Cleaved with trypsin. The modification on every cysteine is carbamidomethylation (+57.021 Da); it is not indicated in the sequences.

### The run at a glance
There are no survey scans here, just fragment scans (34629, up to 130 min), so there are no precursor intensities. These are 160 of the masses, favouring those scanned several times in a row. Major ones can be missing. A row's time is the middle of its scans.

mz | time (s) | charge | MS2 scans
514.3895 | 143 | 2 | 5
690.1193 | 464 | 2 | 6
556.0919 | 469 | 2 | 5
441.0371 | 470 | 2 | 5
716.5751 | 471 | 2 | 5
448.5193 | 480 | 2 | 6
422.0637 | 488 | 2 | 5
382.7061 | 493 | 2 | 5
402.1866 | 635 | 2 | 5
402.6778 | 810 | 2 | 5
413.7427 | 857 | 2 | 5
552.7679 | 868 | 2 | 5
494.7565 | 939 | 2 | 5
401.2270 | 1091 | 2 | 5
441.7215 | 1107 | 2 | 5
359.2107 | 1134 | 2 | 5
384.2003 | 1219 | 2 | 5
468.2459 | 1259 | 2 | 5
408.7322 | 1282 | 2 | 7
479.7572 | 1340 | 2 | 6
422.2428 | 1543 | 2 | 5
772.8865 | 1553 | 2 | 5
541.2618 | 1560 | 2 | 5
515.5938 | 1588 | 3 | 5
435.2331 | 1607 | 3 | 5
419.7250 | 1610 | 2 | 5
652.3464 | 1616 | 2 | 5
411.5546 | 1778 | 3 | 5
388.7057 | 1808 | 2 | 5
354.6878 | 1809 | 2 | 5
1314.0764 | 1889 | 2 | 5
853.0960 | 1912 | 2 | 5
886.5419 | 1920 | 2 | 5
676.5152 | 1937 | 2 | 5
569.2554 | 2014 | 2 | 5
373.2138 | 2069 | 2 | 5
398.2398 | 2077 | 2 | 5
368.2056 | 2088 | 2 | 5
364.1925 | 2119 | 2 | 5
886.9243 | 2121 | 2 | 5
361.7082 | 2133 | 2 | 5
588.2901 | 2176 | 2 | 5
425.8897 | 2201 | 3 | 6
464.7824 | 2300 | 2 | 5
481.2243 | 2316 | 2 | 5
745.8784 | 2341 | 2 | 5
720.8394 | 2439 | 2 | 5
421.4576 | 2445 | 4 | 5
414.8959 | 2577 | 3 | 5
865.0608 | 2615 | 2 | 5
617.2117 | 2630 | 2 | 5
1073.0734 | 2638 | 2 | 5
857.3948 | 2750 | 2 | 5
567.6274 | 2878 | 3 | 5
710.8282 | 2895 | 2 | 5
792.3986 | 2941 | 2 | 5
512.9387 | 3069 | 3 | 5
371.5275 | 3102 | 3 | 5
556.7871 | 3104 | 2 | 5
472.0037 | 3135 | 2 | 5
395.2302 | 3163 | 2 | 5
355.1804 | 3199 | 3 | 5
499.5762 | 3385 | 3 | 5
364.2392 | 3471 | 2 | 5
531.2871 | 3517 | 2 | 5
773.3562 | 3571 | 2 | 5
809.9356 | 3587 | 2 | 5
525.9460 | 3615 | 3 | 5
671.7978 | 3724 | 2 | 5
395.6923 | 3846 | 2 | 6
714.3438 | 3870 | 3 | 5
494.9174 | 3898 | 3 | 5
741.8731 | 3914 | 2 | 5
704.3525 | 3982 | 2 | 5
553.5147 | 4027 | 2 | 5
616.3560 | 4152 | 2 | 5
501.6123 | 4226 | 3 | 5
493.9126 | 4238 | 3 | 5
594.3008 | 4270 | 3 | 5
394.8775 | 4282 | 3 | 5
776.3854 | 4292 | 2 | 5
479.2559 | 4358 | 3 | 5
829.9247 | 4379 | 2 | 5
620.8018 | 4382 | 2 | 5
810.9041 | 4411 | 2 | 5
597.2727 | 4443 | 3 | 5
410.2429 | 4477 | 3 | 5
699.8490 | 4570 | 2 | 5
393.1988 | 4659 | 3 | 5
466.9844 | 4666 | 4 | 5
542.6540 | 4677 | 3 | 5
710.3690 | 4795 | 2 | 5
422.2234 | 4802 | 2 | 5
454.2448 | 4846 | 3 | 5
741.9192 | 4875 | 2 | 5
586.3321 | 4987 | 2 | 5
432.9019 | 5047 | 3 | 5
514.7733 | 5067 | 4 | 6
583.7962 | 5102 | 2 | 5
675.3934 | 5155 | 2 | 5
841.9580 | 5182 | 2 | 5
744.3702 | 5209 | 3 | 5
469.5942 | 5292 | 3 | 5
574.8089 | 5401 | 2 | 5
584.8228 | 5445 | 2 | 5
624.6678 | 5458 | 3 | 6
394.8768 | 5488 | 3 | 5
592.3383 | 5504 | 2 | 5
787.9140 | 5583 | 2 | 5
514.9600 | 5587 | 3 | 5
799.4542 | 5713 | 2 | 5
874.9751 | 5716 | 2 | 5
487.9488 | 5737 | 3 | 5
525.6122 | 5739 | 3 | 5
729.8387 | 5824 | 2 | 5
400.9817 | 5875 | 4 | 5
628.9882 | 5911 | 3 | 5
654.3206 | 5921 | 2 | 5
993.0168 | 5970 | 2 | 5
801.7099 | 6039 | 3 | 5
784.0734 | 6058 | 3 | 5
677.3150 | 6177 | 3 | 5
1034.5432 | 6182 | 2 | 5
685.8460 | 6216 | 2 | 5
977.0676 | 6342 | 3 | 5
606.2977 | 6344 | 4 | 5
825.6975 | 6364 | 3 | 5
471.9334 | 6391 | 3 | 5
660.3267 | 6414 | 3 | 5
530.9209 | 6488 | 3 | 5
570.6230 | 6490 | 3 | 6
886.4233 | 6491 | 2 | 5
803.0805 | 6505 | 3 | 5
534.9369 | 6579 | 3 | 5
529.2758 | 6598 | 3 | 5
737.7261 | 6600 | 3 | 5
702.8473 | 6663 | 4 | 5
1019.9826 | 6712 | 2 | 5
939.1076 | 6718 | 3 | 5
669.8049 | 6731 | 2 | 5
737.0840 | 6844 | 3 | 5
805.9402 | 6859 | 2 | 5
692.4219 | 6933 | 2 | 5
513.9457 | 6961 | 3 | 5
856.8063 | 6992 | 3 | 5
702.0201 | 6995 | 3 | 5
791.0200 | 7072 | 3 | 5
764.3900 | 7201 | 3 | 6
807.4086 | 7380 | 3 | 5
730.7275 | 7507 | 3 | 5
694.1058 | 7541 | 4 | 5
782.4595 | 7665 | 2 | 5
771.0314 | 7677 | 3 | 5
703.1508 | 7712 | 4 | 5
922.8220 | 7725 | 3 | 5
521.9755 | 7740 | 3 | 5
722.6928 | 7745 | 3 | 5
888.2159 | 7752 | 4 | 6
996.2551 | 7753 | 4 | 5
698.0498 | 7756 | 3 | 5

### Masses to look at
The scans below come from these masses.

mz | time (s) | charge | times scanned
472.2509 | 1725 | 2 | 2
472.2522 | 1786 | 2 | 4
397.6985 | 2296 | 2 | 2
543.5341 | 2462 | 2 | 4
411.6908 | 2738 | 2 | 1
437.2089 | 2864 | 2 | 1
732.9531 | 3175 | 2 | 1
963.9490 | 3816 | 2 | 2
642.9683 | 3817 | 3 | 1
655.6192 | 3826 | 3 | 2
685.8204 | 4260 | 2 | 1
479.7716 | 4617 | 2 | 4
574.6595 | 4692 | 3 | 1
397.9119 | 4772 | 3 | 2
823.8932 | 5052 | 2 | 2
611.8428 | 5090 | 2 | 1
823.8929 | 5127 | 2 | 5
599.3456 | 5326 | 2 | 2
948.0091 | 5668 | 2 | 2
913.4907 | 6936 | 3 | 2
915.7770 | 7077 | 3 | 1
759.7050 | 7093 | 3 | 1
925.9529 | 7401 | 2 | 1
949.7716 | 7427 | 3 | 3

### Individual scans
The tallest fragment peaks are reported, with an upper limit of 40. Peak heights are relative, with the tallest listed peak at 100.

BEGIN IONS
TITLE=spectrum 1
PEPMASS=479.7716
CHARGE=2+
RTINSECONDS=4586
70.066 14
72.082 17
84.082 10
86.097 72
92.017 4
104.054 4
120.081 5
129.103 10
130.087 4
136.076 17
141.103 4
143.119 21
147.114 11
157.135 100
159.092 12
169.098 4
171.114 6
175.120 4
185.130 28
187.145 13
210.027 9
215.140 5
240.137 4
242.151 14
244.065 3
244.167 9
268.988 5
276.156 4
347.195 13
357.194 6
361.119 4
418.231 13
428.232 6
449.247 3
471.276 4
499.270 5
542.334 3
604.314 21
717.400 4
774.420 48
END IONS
Annotation:
- y1 +K, 147.114
- y2 +E, 276.156
- y3 +A, 347.195
- y4 +A, 418.231
- y5 +W, 604.314
- y6 +L, 717.400
- y7 +G, 774.420
- b2 +AL, 185.130
- b3 +G, 242.151
- y1-H2O, 129.103
- y1-NH3, 130.087
- a2, 157.135
- LG-CO internal, 143.119
- LG internal, 171.114
- GLW internal, 357.194
- GLWA internal, 428.232
- imm. K-NH3, 84.082
- imm. L/I, 86.097
- imm. W, 159.092
Leading candidate: ALGLWAAEK
Assignment confidence: 99%

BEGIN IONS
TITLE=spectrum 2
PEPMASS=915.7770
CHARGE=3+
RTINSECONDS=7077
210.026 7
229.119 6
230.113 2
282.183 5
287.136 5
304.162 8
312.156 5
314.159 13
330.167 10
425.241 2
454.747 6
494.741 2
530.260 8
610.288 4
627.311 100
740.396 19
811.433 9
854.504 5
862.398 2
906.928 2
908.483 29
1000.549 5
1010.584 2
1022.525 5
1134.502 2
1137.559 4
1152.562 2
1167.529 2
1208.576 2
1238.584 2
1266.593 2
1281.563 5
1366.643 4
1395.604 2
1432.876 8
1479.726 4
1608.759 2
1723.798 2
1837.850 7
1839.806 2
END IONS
Annotation:
- y2 +ER, 304.162
- y4 +PE, 530.260
- y5 +P, 627.311
- y5^2, 314.159
- y6 +L, 740.396
- y7 +A, 811.433
- y8 +P, 908.483
- y8^2, 454.747
- y9 +N, 1022.525
- y10 +D, 1137.559
- y11 +E, 1266.593
- y21^2, 1208.576
- b2 +LD, 229.119
- b3 +T, 330.167
- b10, 1238.584
- b12 +AG, 1366.643
- b13 +L, 1479.726
- b14 +E, 1608.759
- b15 +D, 1723.798
- b15^2, 862.398
- b16 +N, 1837.850
- y2-NH3, 287.136
- y5-NH3, 610.288
- b3-H2O, 312.156
- b4-H2O, 425.241
- PAL internal, 282.183
Leading candidate: LDTINFYFHSAGLEDNPALPPEER
Assignment confidence: 99%

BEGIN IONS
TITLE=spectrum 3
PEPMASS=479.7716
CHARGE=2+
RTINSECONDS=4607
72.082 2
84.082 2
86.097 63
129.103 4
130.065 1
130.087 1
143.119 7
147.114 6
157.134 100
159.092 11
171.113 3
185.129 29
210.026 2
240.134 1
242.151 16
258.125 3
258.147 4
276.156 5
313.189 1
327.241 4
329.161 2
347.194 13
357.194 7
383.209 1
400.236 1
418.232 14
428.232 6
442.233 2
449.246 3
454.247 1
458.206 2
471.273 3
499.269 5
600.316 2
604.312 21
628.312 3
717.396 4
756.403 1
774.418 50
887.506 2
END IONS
The same precursor as scan 1 and at about the same time. Recurring here: scan 1's b3, y1, y2, y3, y4, y5, y6 and y7.
Annotation:
- y1 +K, 147.114
- y2 +E, 276.156
- y3 +A, 347.194
- y4 +A, 418.232
- y5 +W, 604.312
- y6 +L, 717.396
- y7 +G, 774.418
- y8 +L, 887.506
- b2 +AL, 185.129
- b3 +G, 242.151
- y1-H2O, 129.103
- y1-NH3, 130.087
- y2-H2O, 258.147
- y7-H2O, 756.403
- a2, 157.134
- LG-CO internal, 143.119
- LG internal, 171.113
- WA internal, 258.125
- WAA internal, 329.161
- GLW internal, 357.194
- GLWA internal, 428.232
- WAAE internal, 458.206
- imm. K-NH3, 84.082
- imm. L/I, 86.097
- imm. W, 159.092
Leading candidate: ALGLWAAEK
Assignment confidence: 99%

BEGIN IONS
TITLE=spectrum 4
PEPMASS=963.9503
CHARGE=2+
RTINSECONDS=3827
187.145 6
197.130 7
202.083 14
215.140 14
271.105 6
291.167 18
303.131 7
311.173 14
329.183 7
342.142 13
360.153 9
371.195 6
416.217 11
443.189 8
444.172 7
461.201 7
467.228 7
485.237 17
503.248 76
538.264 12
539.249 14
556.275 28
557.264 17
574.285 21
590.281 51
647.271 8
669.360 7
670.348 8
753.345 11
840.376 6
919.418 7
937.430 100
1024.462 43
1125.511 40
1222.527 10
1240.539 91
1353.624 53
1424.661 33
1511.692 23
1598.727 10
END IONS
Annotation:
- y3 +GSK, 291.167
- y6 +SPD, 590.281
- y7 +Y, 753.345
- y8 +S, 840.376
- y9 +P, 937.430
- y10 +S, 1024.462
- y11 +T, 1125.511
- y12 +D, 1240.539
- y13 +I, 1353.624
- y15 +SA, 1511.692
- y16 +S, 1598.727
- b2 +LT, 215.140
- b3 +N, 329.183
- b4 +S, 416.217
- b5 +S, 503.248
- b6 +A, 574.285
- b14, 1424.661
- y9-H2O, 919.418
- y12-H2O, 1222.527
- b2-H2O, 197.130
- b3-H2O, 311.173
- b5-H2O, 485.237
- b6-H2O, 556.275
- b6-NH3, 557.264
- b7-H2O, 669.360
- b7-NH3, 670.348
- a2, 187.145
- NS internal, 202.083
- TNS internal, 303.131
- NSSA internal, 360.153
- PSYSPD internal, 647.271
Leading candidate: LTNSSAIDTSPSYSPDGSK
Assignment confidence: 99%

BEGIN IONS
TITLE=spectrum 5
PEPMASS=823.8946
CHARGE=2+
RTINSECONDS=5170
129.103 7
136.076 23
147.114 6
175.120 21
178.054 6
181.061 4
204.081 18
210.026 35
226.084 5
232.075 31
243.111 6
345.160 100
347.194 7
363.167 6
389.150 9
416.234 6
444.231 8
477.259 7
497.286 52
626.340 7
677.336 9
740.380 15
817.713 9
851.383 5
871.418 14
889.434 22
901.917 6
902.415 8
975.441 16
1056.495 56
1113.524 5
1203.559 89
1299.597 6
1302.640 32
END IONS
Annotation:
- y1 +R, 175.120
- y5, 497.286
- y6 +E, 626.340
- y7 +N, 740.380
- y8 +M, 871.418
- y10 +GQ, 1056.495
- y11 +F, 1203.559
- y12 +V, 1302.640
- b2 +CA, 232.075
- b3 +L, 345.160
- b4 +V, 444.231
- a2, 204.081
- a4, 416.234
Leading candidate: CALVFGQMNEPPGAR
Assignment confidence: 99%

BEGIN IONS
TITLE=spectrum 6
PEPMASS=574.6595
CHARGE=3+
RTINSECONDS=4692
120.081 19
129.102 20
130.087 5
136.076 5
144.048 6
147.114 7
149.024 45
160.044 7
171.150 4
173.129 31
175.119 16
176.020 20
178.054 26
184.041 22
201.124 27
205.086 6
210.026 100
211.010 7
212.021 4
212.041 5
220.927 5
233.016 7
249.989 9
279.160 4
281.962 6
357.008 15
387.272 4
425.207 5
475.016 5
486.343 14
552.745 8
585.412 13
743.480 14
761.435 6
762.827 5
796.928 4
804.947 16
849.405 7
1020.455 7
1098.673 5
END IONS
Annotation:
- y1 +R, 175.119
- y3 +LV, 387.272
- y4 +V, 486.343
- y5 +V, 585.412
- y7 +SA, 743.480
- y10 +QLN, 1098.673
- y14^2, 761.435
- y15^2 +S, 804.947
- b2 +LS, 201.124
- a2, 173.129
Leading candidate: LSGQTHQLNSAVVLVR
Assignment confidence: 99%

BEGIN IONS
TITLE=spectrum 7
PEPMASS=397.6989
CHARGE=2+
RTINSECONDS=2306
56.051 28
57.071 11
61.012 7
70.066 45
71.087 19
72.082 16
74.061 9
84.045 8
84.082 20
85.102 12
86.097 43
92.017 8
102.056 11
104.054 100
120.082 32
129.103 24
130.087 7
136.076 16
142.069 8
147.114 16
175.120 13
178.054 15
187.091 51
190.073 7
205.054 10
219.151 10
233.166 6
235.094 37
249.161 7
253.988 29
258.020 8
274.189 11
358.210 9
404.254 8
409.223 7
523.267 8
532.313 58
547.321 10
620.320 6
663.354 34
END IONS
Annotation:
- y1 +K, 147.114
- y4 +SGL, 404.254
- y6 +GA, 532.313
- y7 +M, 663.354
- y1-H2O, 129.103
- y1-NH3, 130.087
- a2, 235.094
- imm. K-NH3, 84.082
- imm. L/I, 86.097
- imm. M, 104.054
Leading candidate: MMGASGLK
Assignment confidence: 99%

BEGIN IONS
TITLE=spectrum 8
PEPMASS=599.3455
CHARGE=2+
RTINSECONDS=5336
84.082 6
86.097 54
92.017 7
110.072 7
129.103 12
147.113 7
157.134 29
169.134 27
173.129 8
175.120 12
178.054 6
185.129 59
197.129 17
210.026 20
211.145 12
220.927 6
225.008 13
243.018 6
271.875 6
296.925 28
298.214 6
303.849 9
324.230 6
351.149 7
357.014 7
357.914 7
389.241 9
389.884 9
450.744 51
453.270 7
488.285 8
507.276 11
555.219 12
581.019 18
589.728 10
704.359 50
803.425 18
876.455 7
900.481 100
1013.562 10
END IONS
Annotation: no ion series assigned
Leading candidate: unidentified

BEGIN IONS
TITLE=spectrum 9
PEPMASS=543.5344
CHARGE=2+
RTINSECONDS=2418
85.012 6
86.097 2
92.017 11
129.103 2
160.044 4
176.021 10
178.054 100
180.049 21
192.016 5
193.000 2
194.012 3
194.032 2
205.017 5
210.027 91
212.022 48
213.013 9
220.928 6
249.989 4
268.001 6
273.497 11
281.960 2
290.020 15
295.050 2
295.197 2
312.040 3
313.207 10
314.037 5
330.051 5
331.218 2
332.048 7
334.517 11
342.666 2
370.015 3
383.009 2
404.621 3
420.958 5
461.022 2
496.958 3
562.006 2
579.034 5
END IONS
Annotation: no ion series assigned
Leading candidate: unknown

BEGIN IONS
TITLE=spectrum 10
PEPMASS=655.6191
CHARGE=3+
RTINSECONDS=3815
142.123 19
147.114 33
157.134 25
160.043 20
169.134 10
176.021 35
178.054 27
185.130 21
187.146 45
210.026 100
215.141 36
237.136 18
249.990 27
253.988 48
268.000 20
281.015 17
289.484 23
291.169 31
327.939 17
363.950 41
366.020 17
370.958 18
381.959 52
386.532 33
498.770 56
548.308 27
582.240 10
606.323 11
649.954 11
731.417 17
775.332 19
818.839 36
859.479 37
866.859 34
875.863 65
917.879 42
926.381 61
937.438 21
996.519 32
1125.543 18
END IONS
Annotation:
- y1 +K, 147.114
- y3 +GS, 291.169
- y9, 937.438
- y15^2, 775.332
- y16^2 +S, 818.839
- y17^2 +N, 875.863
- y18^2 +T, 926.381
- b2 +LT, 215.141
- y17-H2O^2, 866.859
- y18-NH3^2, 917.879
- a2, 187.146
- parent-NH3^3, 649.954
Leading candidate: LTNSSAIDTSPSYSPDGSK, carrying a calcium ion in place of two protons (+37.947 Da) at an undetermined site
Assignment confidence: 40%

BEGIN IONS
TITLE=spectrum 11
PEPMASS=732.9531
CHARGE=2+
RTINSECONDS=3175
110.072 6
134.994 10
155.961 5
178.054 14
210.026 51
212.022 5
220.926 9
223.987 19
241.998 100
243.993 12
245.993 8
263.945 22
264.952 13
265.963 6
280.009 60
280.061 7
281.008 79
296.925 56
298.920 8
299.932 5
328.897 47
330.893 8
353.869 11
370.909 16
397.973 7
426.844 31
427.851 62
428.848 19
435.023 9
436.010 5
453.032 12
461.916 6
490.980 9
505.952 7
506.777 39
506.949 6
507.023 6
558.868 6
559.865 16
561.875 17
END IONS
Annotation: no ion series assigned
Leading candidate: no reliable match

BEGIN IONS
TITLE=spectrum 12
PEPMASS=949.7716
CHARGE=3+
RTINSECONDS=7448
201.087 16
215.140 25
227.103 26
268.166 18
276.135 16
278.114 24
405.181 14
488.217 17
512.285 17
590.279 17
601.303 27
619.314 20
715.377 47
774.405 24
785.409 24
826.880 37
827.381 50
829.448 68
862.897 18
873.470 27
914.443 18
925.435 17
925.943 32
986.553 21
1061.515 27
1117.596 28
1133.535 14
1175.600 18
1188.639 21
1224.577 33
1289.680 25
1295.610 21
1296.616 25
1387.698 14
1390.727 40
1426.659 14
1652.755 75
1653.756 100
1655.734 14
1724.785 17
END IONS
Annotation:
- y4, 512.285
- y6 +CL, 785.409
- y7 +E, 914.443
- y8 +F, 1061.515
- y9 +Y, 1224.577
- y10 +A, 1295.610
- y11 +M, 1426.659
- y13 +PE, 1652.755
- y13^2, 826.880
- b3 +AGF, 276.135
- b4 +E, 405.181
- b6 +TL, 619.314
- b5-H2O, 488.217
- b6-H2O, 601.303
- GGY internal, 278.114
- y13^2+i, 827.381
- y10+i, 1296.616
- y13+i, 1653.756
Leading candidate: AGFETLVEGGYAPEMAYFECLHEVK
Assignment confidence: 90%

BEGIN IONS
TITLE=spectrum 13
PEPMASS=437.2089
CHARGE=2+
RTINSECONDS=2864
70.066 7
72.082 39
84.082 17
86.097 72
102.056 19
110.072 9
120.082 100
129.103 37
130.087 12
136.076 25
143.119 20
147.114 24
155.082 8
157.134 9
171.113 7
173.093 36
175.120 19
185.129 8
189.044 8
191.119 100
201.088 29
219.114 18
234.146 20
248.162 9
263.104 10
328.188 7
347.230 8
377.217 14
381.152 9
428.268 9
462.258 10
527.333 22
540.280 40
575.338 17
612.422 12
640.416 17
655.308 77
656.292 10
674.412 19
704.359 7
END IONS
Annotation:
- y1 +R, 175.120
- y3 +TT, 377.217
- y4 +Y, 540.280
- y5 +D, 655.308
- b2 +AF, 219.114
- a2, 191.119
- FD internal, 263.104
- imm. F, 120.082
- imm. Y, 136.076
Leading candidate: AFDYTTR
Assignment confidence: 99%

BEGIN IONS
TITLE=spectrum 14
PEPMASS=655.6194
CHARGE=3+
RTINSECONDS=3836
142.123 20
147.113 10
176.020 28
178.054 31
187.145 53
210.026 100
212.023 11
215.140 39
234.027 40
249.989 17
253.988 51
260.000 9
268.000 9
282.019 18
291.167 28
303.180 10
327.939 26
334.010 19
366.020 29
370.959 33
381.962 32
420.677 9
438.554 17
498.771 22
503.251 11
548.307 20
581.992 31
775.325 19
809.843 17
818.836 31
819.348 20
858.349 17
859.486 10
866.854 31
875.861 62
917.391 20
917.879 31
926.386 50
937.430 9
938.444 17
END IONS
Annotation:
- y1 +K, 147.113
- y3 +GS, 291.167
- y9, 937.430
- y15^2, 775.325
- y16^2 +S, 818.836
- y17^2 +N, 875.861
- y18^2 +T, 926.386
- b2 +LT, 215.140
- b5 +NSS, 503.251
- y16-H2O^2, 809.843
- y17-H2O^2, 866.854
- y18-H2O^2, 917.391
- y18-NH3^2, 917.879
- a2, 187.145
Leading candidate: LTNSSAIDTSPSYSPDGSK and a calcium ion in place of two protons (+37.947 Da), position not fixed by the fragments
Assignment confidence: 40%

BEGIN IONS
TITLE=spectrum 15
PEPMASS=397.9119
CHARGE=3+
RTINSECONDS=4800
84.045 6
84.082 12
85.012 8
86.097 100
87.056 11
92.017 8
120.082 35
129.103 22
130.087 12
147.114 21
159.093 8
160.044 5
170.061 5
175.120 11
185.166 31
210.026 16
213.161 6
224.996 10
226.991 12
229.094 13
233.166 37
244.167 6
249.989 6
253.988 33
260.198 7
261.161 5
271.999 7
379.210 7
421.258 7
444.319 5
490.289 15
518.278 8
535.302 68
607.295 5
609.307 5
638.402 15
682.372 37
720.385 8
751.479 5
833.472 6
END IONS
Annotation:
- y1 +K, 147.114
- y2 +I, 260.198
- y4 +AI, 444.319
- y6 +GH, 638.402
- y7 +L, 751.479
- y10^2 +GGN, 490.289
- b2 +VL, 213.161
- y1-H2O, 129.103
- y1-NH3, 130.087
- a2, 185.166
- GGN internal, 229.094
- LGHA internal, 379.210
- imm. K-NH3, 84.082
- imm. L/I, 86.097
- imm. N, 87.056
Leading candidate: VLGGNLGHAIIK
Assignment confidence: 99%

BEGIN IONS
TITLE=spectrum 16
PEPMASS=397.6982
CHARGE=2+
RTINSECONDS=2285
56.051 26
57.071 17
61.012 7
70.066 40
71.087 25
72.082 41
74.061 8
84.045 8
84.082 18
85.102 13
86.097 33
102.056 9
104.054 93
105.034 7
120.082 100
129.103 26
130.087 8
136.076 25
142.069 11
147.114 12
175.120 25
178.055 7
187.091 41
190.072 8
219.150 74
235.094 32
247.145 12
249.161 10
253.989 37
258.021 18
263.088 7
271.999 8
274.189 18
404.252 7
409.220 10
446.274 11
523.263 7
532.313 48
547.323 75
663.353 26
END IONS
Same precursor as scan 7 and at about the same time. The peaks in common include that scan's y1, y4, y6 and y7.
Annotation:
- y1 +K, 147.114
- y4 +SGL, 404.252
- y6 +GA, 532.313
- y7 +M, 663.353
- b2 +MM, 263.088
- y1-H2O, 129.103
- y1-NH3, 130.087
- a2, 235.094
- imm. K-NH3, 84.082
- imm. L/I, 86.097
- imm. M, 104.054
Leading candidate: MMGASGLK
Assignment confidence: 99%

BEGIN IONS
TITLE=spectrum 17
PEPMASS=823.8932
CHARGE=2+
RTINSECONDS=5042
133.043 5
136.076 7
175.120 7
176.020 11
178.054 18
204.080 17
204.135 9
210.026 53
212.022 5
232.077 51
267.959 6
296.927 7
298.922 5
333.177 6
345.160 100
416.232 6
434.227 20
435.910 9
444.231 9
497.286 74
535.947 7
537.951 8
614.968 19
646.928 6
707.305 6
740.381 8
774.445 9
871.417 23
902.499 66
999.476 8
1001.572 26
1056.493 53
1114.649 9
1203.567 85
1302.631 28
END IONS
Same precursor as scan 5, but 2 min earlier. The peaks in common include that scan's b4, y1, y5, y7, y8, y10, y11 and y12.
Annotation:
- y1 +R, 175.120
- y5, 497.286
- y7 +NE, 740.381
- y8 +M, 871.417
- y9 +Q, 999.476
- y10 +G, 1056.493
- y11 +F, 1203.567
- y12 +V, 1302.631
- b2 +CA, 232.077
- b3 +L, 345.160
- b4 +V, 444.231
- a1, 133.043
- a2, 204.080
Leading candidate: CALVFGQMNEPPGAR
Assignment confidence: 99%

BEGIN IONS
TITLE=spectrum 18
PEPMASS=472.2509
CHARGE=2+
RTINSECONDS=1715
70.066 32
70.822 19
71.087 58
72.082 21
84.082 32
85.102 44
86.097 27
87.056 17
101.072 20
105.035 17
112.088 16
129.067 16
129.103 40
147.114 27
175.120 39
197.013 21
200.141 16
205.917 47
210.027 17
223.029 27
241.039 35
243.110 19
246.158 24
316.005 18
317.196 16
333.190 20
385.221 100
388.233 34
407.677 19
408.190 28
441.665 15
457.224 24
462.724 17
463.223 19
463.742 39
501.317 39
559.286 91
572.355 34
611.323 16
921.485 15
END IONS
Annotation:
- y1 +R, 175.120
- y3 +TG, 333.190
- y5 +PE, 559.286
- b3 +RID, 385.221
- b5 +PE, 611.323
- parent-NH3^2, 463.742
- imm. P, 70.066
- imm. L/I, 86.097
- imm. R-NH3, 112.088
Leading candidate: RIDPETGR
Assignment confidence: 80%
Apparently also in the isolation window: GANQALAAAR, 2+, precursor 471.76. Ions: b2 129.067, b3 243.110, y2 246.158, y3 317.196, y4 388.233, y5 501.317, y6 572.355

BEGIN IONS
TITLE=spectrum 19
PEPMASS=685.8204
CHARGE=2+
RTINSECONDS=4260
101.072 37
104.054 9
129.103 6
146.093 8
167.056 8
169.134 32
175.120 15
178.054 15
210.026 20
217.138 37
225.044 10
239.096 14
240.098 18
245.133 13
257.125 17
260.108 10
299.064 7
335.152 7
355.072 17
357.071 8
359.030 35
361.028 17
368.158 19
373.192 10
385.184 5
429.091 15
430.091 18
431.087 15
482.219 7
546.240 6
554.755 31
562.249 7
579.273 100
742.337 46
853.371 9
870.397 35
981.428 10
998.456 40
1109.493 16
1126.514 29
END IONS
Annotation:
- y1 +R, 175.120
- y2 +C, 335.152
- y3 +F, 482.219
- y4 +P, 579.273
- y5 +Y, 742.337
- y6 +Q, 870.397
- y7 +Q, 998.456
- y8 +Q, 1126.514
- b2 +LM, 245.133
- b3 +Q, 373.192
- y4-NH3, 562.249
- y6-NH3, 853.371
- y7-NH3, 981.428
- y8-NH3, 1109.493
- a2, 217.138
- QQ internal, 257.125
- MQ internal, 260.108
- QQQ internal, 385.184
- imm. Q, 101.072
- imm. M, 104.054
Leading candidate: LMQQQYPFCR
Assignment confidence: 99%

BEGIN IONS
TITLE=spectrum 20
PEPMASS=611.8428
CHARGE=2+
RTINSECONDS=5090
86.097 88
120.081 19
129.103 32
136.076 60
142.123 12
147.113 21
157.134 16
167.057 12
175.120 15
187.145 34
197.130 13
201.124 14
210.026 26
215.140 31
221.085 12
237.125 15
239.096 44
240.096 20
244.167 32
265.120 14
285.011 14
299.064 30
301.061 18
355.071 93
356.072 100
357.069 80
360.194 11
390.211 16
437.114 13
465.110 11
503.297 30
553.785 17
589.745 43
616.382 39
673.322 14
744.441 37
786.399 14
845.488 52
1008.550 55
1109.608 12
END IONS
Annotation:
- y1 +R, 175.120
- y3 +NT, 390.211
- y4 +L, 503.297
- y5 +L, 616.382
- y6 +Q, 744.441
- y7 +T, 845.488
- y8 +Y, 1008.550
- y9 +T, 1109.608
- b2 +LT, 215.140
- b2-H2O, 197.130
- b3-H2O, 360.194
- a2, 187.145
- TY-CO internal, 237.125
- TY internal, 265.120
- imm. L/I, 86.097
- imm. Y, 136.076
Leading candidate: LTYTQLLNTR
Assignment confidence: 99%

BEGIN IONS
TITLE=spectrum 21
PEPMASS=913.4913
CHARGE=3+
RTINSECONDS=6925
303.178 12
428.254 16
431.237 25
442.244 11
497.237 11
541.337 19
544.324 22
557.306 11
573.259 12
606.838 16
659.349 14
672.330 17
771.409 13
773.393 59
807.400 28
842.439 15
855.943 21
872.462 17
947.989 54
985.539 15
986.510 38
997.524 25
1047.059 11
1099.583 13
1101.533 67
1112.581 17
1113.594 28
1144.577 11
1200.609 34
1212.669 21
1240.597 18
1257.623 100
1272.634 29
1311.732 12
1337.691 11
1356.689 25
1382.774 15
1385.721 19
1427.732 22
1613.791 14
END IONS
Annotation:
- y2 +QR, 303.178
- y3 +Q, 431.237
- y4 +I, 544.324
- y5 +D, 659.349
- y6 +N, 773.393
- y7 +V, 872.462
- y8 +N, 986.510
- y9 +D, 1101.533
- y10 +V, 1200.609
- y11 +G, 1257.623
- y12 +V, 1356.689
- y13 +A, 1427.732
- b5, 541.337
- b11, 1113.594
- b11^2, 557.306
- b12 +V, 1212.669
- b12^2, 606.838
- b13 +V, 1311.732
- b14 +A, 1382.774
- y11-NH3, 1240.597
- KEVA internal, 428.254
Leading candidate: IKEVAPAAGFEVVAVGVDNVNDIQQR
Assignment confidence: 99%

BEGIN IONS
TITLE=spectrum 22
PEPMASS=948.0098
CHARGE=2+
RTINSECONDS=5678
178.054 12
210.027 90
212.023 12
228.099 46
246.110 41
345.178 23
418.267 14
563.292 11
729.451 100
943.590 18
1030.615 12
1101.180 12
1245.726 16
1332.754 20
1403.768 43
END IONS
Annotation:
- y4, 418.267
- y7 +PIT, 729.451
- y9 +TI, 943.590
- y10 +S, 1030.615
- y12 +NT, 1245.726
- y13 +S, 1332.754
- y14 +A, 1403.768
- b3 +SSA, 246.110
- b4 +V, 345.178
- b6 +FA, 563.292
- b3-H2O, 228.099
Leading candidate: SSAVFASNTSTIPITSLAK
Assignment confidence: 99%

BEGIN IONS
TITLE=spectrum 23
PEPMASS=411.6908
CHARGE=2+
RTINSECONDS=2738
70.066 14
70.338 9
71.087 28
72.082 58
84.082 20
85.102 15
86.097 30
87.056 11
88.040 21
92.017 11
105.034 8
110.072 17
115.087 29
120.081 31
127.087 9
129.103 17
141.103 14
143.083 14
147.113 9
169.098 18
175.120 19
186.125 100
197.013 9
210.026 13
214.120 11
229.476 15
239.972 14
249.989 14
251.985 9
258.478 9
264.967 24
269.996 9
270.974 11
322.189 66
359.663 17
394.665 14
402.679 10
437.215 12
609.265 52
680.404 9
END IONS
Annotation:
- y1 +R, 175.120
- y2 +F, 322.189
- y3 +D, 437.215
- y5 +GD, 609.265
- b2 +NV, 214.120
- a1, 87.056
- a2, 186.125
- imm. V, 72.082
- imm. D, 88.040
- imm. F, 120.081
Leading candidate: NVGDDFR
Assignment confidence: 98%

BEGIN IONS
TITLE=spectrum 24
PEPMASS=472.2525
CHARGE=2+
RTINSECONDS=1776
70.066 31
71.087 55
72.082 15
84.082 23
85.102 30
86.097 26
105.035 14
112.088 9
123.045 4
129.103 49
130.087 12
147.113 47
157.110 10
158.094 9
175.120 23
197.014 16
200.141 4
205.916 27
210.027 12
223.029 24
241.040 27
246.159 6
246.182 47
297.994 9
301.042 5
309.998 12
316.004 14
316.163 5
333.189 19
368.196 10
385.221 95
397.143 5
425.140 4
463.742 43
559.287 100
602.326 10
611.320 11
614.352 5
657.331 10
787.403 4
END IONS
Annotation:
- y1 +R, 175.120
- y3 +TG, 333.189
- y5 +PE, 559.287
- y7 +ID, 787.403
- b3 +RID, 385.221
- b5 +PE, 611.320
- y1-H2O, 157.110
- y1-NH3, 158.094
- y3-NH3, 316.163
- b3-NH3, 368.196
- parent-NH3^2, 463.742
- imm. P, 70.066
- imm. L/I, 86.097
- imm. R-NH3, 112.088
Leading candidate: RIDPETGR
Assignment confidence: 99%

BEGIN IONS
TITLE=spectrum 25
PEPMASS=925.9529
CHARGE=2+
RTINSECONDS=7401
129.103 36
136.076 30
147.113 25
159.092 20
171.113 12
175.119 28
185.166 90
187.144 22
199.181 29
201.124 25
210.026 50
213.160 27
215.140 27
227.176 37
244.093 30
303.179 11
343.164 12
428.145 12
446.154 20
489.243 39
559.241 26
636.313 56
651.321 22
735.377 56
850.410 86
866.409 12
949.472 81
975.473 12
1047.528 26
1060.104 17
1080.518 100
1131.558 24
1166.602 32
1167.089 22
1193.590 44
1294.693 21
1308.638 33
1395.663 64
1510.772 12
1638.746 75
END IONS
Annotation:
- y1 +R, 175.119
- y3 +AG, 303.179
- y5 +GE, 489.243
- y6 +F, 636.313
- y7 +V, 735.377
- y8 +D, 850.410
- y9 +V, 949.472
- y10 +M, 1080.518
- y11 +L, 1193.590
- y12 +D, 1308.638
- y13 +S, 1395.663
- y16 +N(deam)GA, 1638.746
- b2 +VI, 213.160
- a2, 185.166
- N(deam)GA internal, 244.093
Leading candidate: VIN(deam)GASDLMVDVFGEAGR
Assignment confidence: 98%

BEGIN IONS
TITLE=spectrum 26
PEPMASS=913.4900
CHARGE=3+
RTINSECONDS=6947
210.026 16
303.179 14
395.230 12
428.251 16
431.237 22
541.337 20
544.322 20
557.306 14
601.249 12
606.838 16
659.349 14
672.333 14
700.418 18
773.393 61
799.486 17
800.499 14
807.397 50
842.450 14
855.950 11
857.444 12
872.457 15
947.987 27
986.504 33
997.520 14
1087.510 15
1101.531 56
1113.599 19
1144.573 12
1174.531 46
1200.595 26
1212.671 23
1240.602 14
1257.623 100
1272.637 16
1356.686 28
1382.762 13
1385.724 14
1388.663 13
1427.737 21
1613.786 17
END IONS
The same precursor as scan 21 and at about the same time. The peaks in common include scan 21's y6, y7, y8, y9, y10, y11, y12 and y13.
Annotation:
- y2 +QR, 303.179
- y3 +Q, 431.237
- y4 +I, 544.322
- y5 +D, 659.349
- y6 +N, 773.393
- y7 +V, 872.457
- y8 +N, 986.504
- y9 +D, 1101.531
- y10 +V, 1200.595
- y11 +G, 1257.623
- y12 +V, 1356.686
- y13 +A, 1427.737
- b5, 541.337
- b11, 1113.599
- b11^2, 557.306
- b12 +V, 1212.671
- b12^2, 606.838
- b14 +VA, 1382.762
- y11-NH3, 1240.602
- KEVA internal, 428.251
Leading candidate: IKEVAPAAGFEVVAVGVDNVNDIQQR
Assignment confidence: 99%

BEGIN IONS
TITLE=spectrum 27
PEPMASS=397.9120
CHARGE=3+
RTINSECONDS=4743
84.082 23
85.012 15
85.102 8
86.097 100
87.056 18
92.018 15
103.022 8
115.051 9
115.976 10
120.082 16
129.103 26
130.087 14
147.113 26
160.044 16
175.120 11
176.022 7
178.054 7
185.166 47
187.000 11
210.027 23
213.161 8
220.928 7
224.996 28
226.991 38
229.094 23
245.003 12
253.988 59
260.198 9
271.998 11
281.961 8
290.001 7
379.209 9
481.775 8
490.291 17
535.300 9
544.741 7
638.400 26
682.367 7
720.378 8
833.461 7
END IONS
The same precursor as scan 15. Shared peaks include scan 15's b2, y1, y2, y6 and y10^2.
Annotation:
- y1 +K, 147.113
- y2 +I, 260.198
- y6, 638.400
- y10^2, 490.291
- b2 +VL, 213.161
- y1-H2O, 129.103
- y1-NH3, 130.087
- y10-NH3^2, 481.775
- a2, 185.166
- GGN internal, 229.094
- LGHA internal, 379.209
- imm. K-NH3, 84.082
- imm. L/I, 86.097
- imm. N, 87.056
Leading candidate: VLGGNLGHAIIK
Assignment confidence: 90%

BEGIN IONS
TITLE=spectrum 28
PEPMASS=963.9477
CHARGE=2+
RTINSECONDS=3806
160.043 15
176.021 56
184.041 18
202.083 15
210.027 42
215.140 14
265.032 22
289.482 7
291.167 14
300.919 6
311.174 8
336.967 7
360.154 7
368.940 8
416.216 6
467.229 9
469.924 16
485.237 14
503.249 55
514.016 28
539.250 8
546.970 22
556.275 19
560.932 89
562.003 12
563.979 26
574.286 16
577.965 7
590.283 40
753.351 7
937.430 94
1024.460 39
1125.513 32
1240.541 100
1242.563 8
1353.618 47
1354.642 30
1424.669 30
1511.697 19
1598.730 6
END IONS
Same precursor as scan 4 and at about the same time. The peaks in common include scan 4's y7, y9, y10, y11, y12, y13, y15 and y16.
Annotation:
- y3 +GSK, 291.167
- y6 +SPD, 590.283
- y7 +Y, 753.351
- y9 +PS, 937.430
- y10 +S, 1024.460
- y11 +T, 1125.513
- y12 +D, 1240.541
- y13 +I, 1353.618
- y15 +SA, 1511.697
- y16 +S, 1598.730
- b2 +LT, 215.140
- b4 +NS, 416.216
- b5 +S, 503.249
- b6 +A, 574.286
- b14, 1424.669
- b3-H2O, 311.174
- b5-H2O, 485.237
- b6-H2O, 556.275
- NS internal, 202.083
- NSSA internal, 360.154
Leading candidate: LTNSSAIDTSPSYSPDGSK
Assignment confidence: 99%

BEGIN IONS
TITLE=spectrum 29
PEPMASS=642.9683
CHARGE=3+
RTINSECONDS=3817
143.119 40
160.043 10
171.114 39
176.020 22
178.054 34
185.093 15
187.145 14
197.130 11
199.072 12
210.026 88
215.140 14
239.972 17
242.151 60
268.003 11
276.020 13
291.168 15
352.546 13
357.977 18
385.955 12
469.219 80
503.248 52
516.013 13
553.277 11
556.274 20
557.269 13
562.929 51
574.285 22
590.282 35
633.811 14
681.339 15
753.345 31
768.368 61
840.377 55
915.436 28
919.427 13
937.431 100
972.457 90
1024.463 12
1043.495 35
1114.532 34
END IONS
The same neutral mass as scan 28, in a different charge state and at about the same time. Recurring here: that scan's b2, b5, b6, y3, y6, y7, y9 and y10.
Annotation:
- y3 +GSK, 291.168
- y6 +SPD, 590.282
- y7 +Y, 753.345
- y8 +S, 840.377
- y9 +P, 937.431
- y9^2, 469.219
- y10 +S, 1024.463
- b2 +LT, 215.140
- b5 +NSS, 503.248
- b6 +A, 574.285
- y9-H2O, 919.427
- b2-H2O, 197.130
- b6-H2O, 556.274
- a2, 187.145
- SP internal, 185.093
Leading candidate: LTNSSAIDTSPSYSPDGSK
Assignment confidence: 99%
Apparently also in the isolation window: GIAAGFSQNTYR, 2+, precursor 642.82. Ions: b2 171.114, b3 242.151, y4 553.277, y5 681.339, y6 768.368, y7 915.436, y8 972.457, y9 1043.495, y10 1114.532

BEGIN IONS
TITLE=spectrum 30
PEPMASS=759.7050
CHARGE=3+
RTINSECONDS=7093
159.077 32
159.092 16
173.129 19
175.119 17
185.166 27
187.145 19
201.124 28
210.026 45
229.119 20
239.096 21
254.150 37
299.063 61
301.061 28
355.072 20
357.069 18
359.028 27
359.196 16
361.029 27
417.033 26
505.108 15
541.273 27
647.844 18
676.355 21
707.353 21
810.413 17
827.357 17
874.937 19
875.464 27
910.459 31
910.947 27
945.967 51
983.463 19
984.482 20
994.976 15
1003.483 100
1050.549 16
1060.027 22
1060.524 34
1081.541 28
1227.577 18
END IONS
Annotation: no ion series assigned
Leading candidate: none found

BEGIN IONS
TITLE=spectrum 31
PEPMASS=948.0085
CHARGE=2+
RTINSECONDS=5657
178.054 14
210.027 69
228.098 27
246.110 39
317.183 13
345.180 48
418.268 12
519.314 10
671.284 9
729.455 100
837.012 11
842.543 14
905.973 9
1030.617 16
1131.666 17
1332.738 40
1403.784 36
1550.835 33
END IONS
Same precursor as scan 22 and at about the same time. Shared peaks include scan 22's b3, b4, y4, y7, y10, y13 and y14.
Annotation:
- y4, 418.268
- y5 +T, 519.314
- y7 +PI, 729.455
- y8 +I, 842.543
- y10 +ST, 1030.617
- y11 +T, 1131.666
- y13 +SN, 1332.738
- y14 +A, 1403.784
- y15 +F, 1550.835
- b3 +SSA, 246.110
- b4 +V, 345.180
- b3-H2O, 228.098
- a4, 317.183
Leading candidate: SSAVFASNTSTIPITSLAK
Assignment confidence: 99%

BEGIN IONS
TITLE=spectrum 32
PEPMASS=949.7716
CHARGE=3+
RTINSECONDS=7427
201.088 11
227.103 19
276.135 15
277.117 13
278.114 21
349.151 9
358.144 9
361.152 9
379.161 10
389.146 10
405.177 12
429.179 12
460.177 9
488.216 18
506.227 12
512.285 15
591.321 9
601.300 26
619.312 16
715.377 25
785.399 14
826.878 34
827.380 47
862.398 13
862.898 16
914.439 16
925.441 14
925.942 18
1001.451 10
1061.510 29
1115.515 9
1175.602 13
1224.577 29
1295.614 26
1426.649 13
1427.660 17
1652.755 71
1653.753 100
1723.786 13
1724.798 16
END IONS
The same precursor as scan 12 and at about the same time. Shared peaks include scan 12's y6, y7, y8, y9, y10, y11, y13 and y13^2.
Annotation:
- y4, 512.285
- y6 +CL, 785.399
- y7 +E, 914.439
- y8 +F, 1061.510
- y9 +Y, 1224.577
- y10 +A, 1295.614
- y11 +M, 1426.649
- y13 +PE, 1652.755
- y13^2, 826.878
- y14 +A, 1723.786
- y14^2, 862.398
- b3 +AGF, 276.135
- b4 +E, 405.177
- b5 +T, 506.227
- b6 +L, 619.312
- b5-H2O, 488.216
- b6-H2O, 601.300
- PE internal, 227.103
- FE internal, 277.117
- GGY internal, 278.114
- GGYA internal, 349.151
- PEM internal, 358.144
- APEM internal, 429.179
- y13^2+i, 827.380
- y14^2+i, 862.898
- y11+i, 1427.660
- y13+i, 1653.753
- y14+i, 1724.798
Leading candidate: AGFETLVEGGYAPEMAYFECLHEVK
Assignment confidence: 99%

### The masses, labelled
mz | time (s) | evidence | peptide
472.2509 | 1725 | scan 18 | RIDPETGR (uncertain)
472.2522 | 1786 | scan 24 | RIDPETGR
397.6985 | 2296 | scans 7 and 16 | MMGASGLK
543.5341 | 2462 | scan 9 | not assigned
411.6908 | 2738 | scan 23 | NVGDDFR
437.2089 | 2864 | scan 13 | AFDYTTR
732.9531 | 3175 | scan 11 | not assigned
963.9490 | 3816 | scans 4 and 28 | LTNSSAIDTSPSYSPDGSK
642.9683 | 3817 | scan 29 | LTNSSAIDTSPSYSPDGSK
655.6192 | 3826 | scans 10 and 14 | LTNSSAIDTSPSYSPDGSK and a calcium ion in place of two protons (+37.947 Da), position not fixed by the fragments (only a guess)
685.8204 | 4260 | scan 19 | LMQQQYPFCR
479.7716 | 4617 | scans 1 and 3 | ALGLWAAEK
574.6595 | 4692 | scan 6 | LSGQTHQLNSAVVLVR
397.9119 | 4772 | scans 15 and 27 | VLGGNLGHAIIK
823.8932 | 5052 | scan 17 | CALVFGQMNEPPGAR
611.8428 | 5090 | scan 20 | LTYTQLLNTR
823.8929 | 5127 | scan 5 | CALVFGQMNEPPGAR
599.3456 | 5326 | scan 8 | not assigned
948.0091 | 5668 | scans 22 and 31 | SSAVFASNTSTIPITSLAK
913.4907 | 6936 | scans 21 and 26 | IKEVAPAAGFEVVAVGVDNVNDIQQR
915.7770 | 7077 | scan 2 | LDTINFYFHSAGLEDNPALPPEER
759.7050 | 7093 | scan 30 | not assigned
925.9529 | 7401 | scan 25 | VIN(deam)GASDLMVDVFGEAGR
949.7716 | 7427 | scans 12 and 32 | AGFETLVEGGYAPEMAYFECLHEVK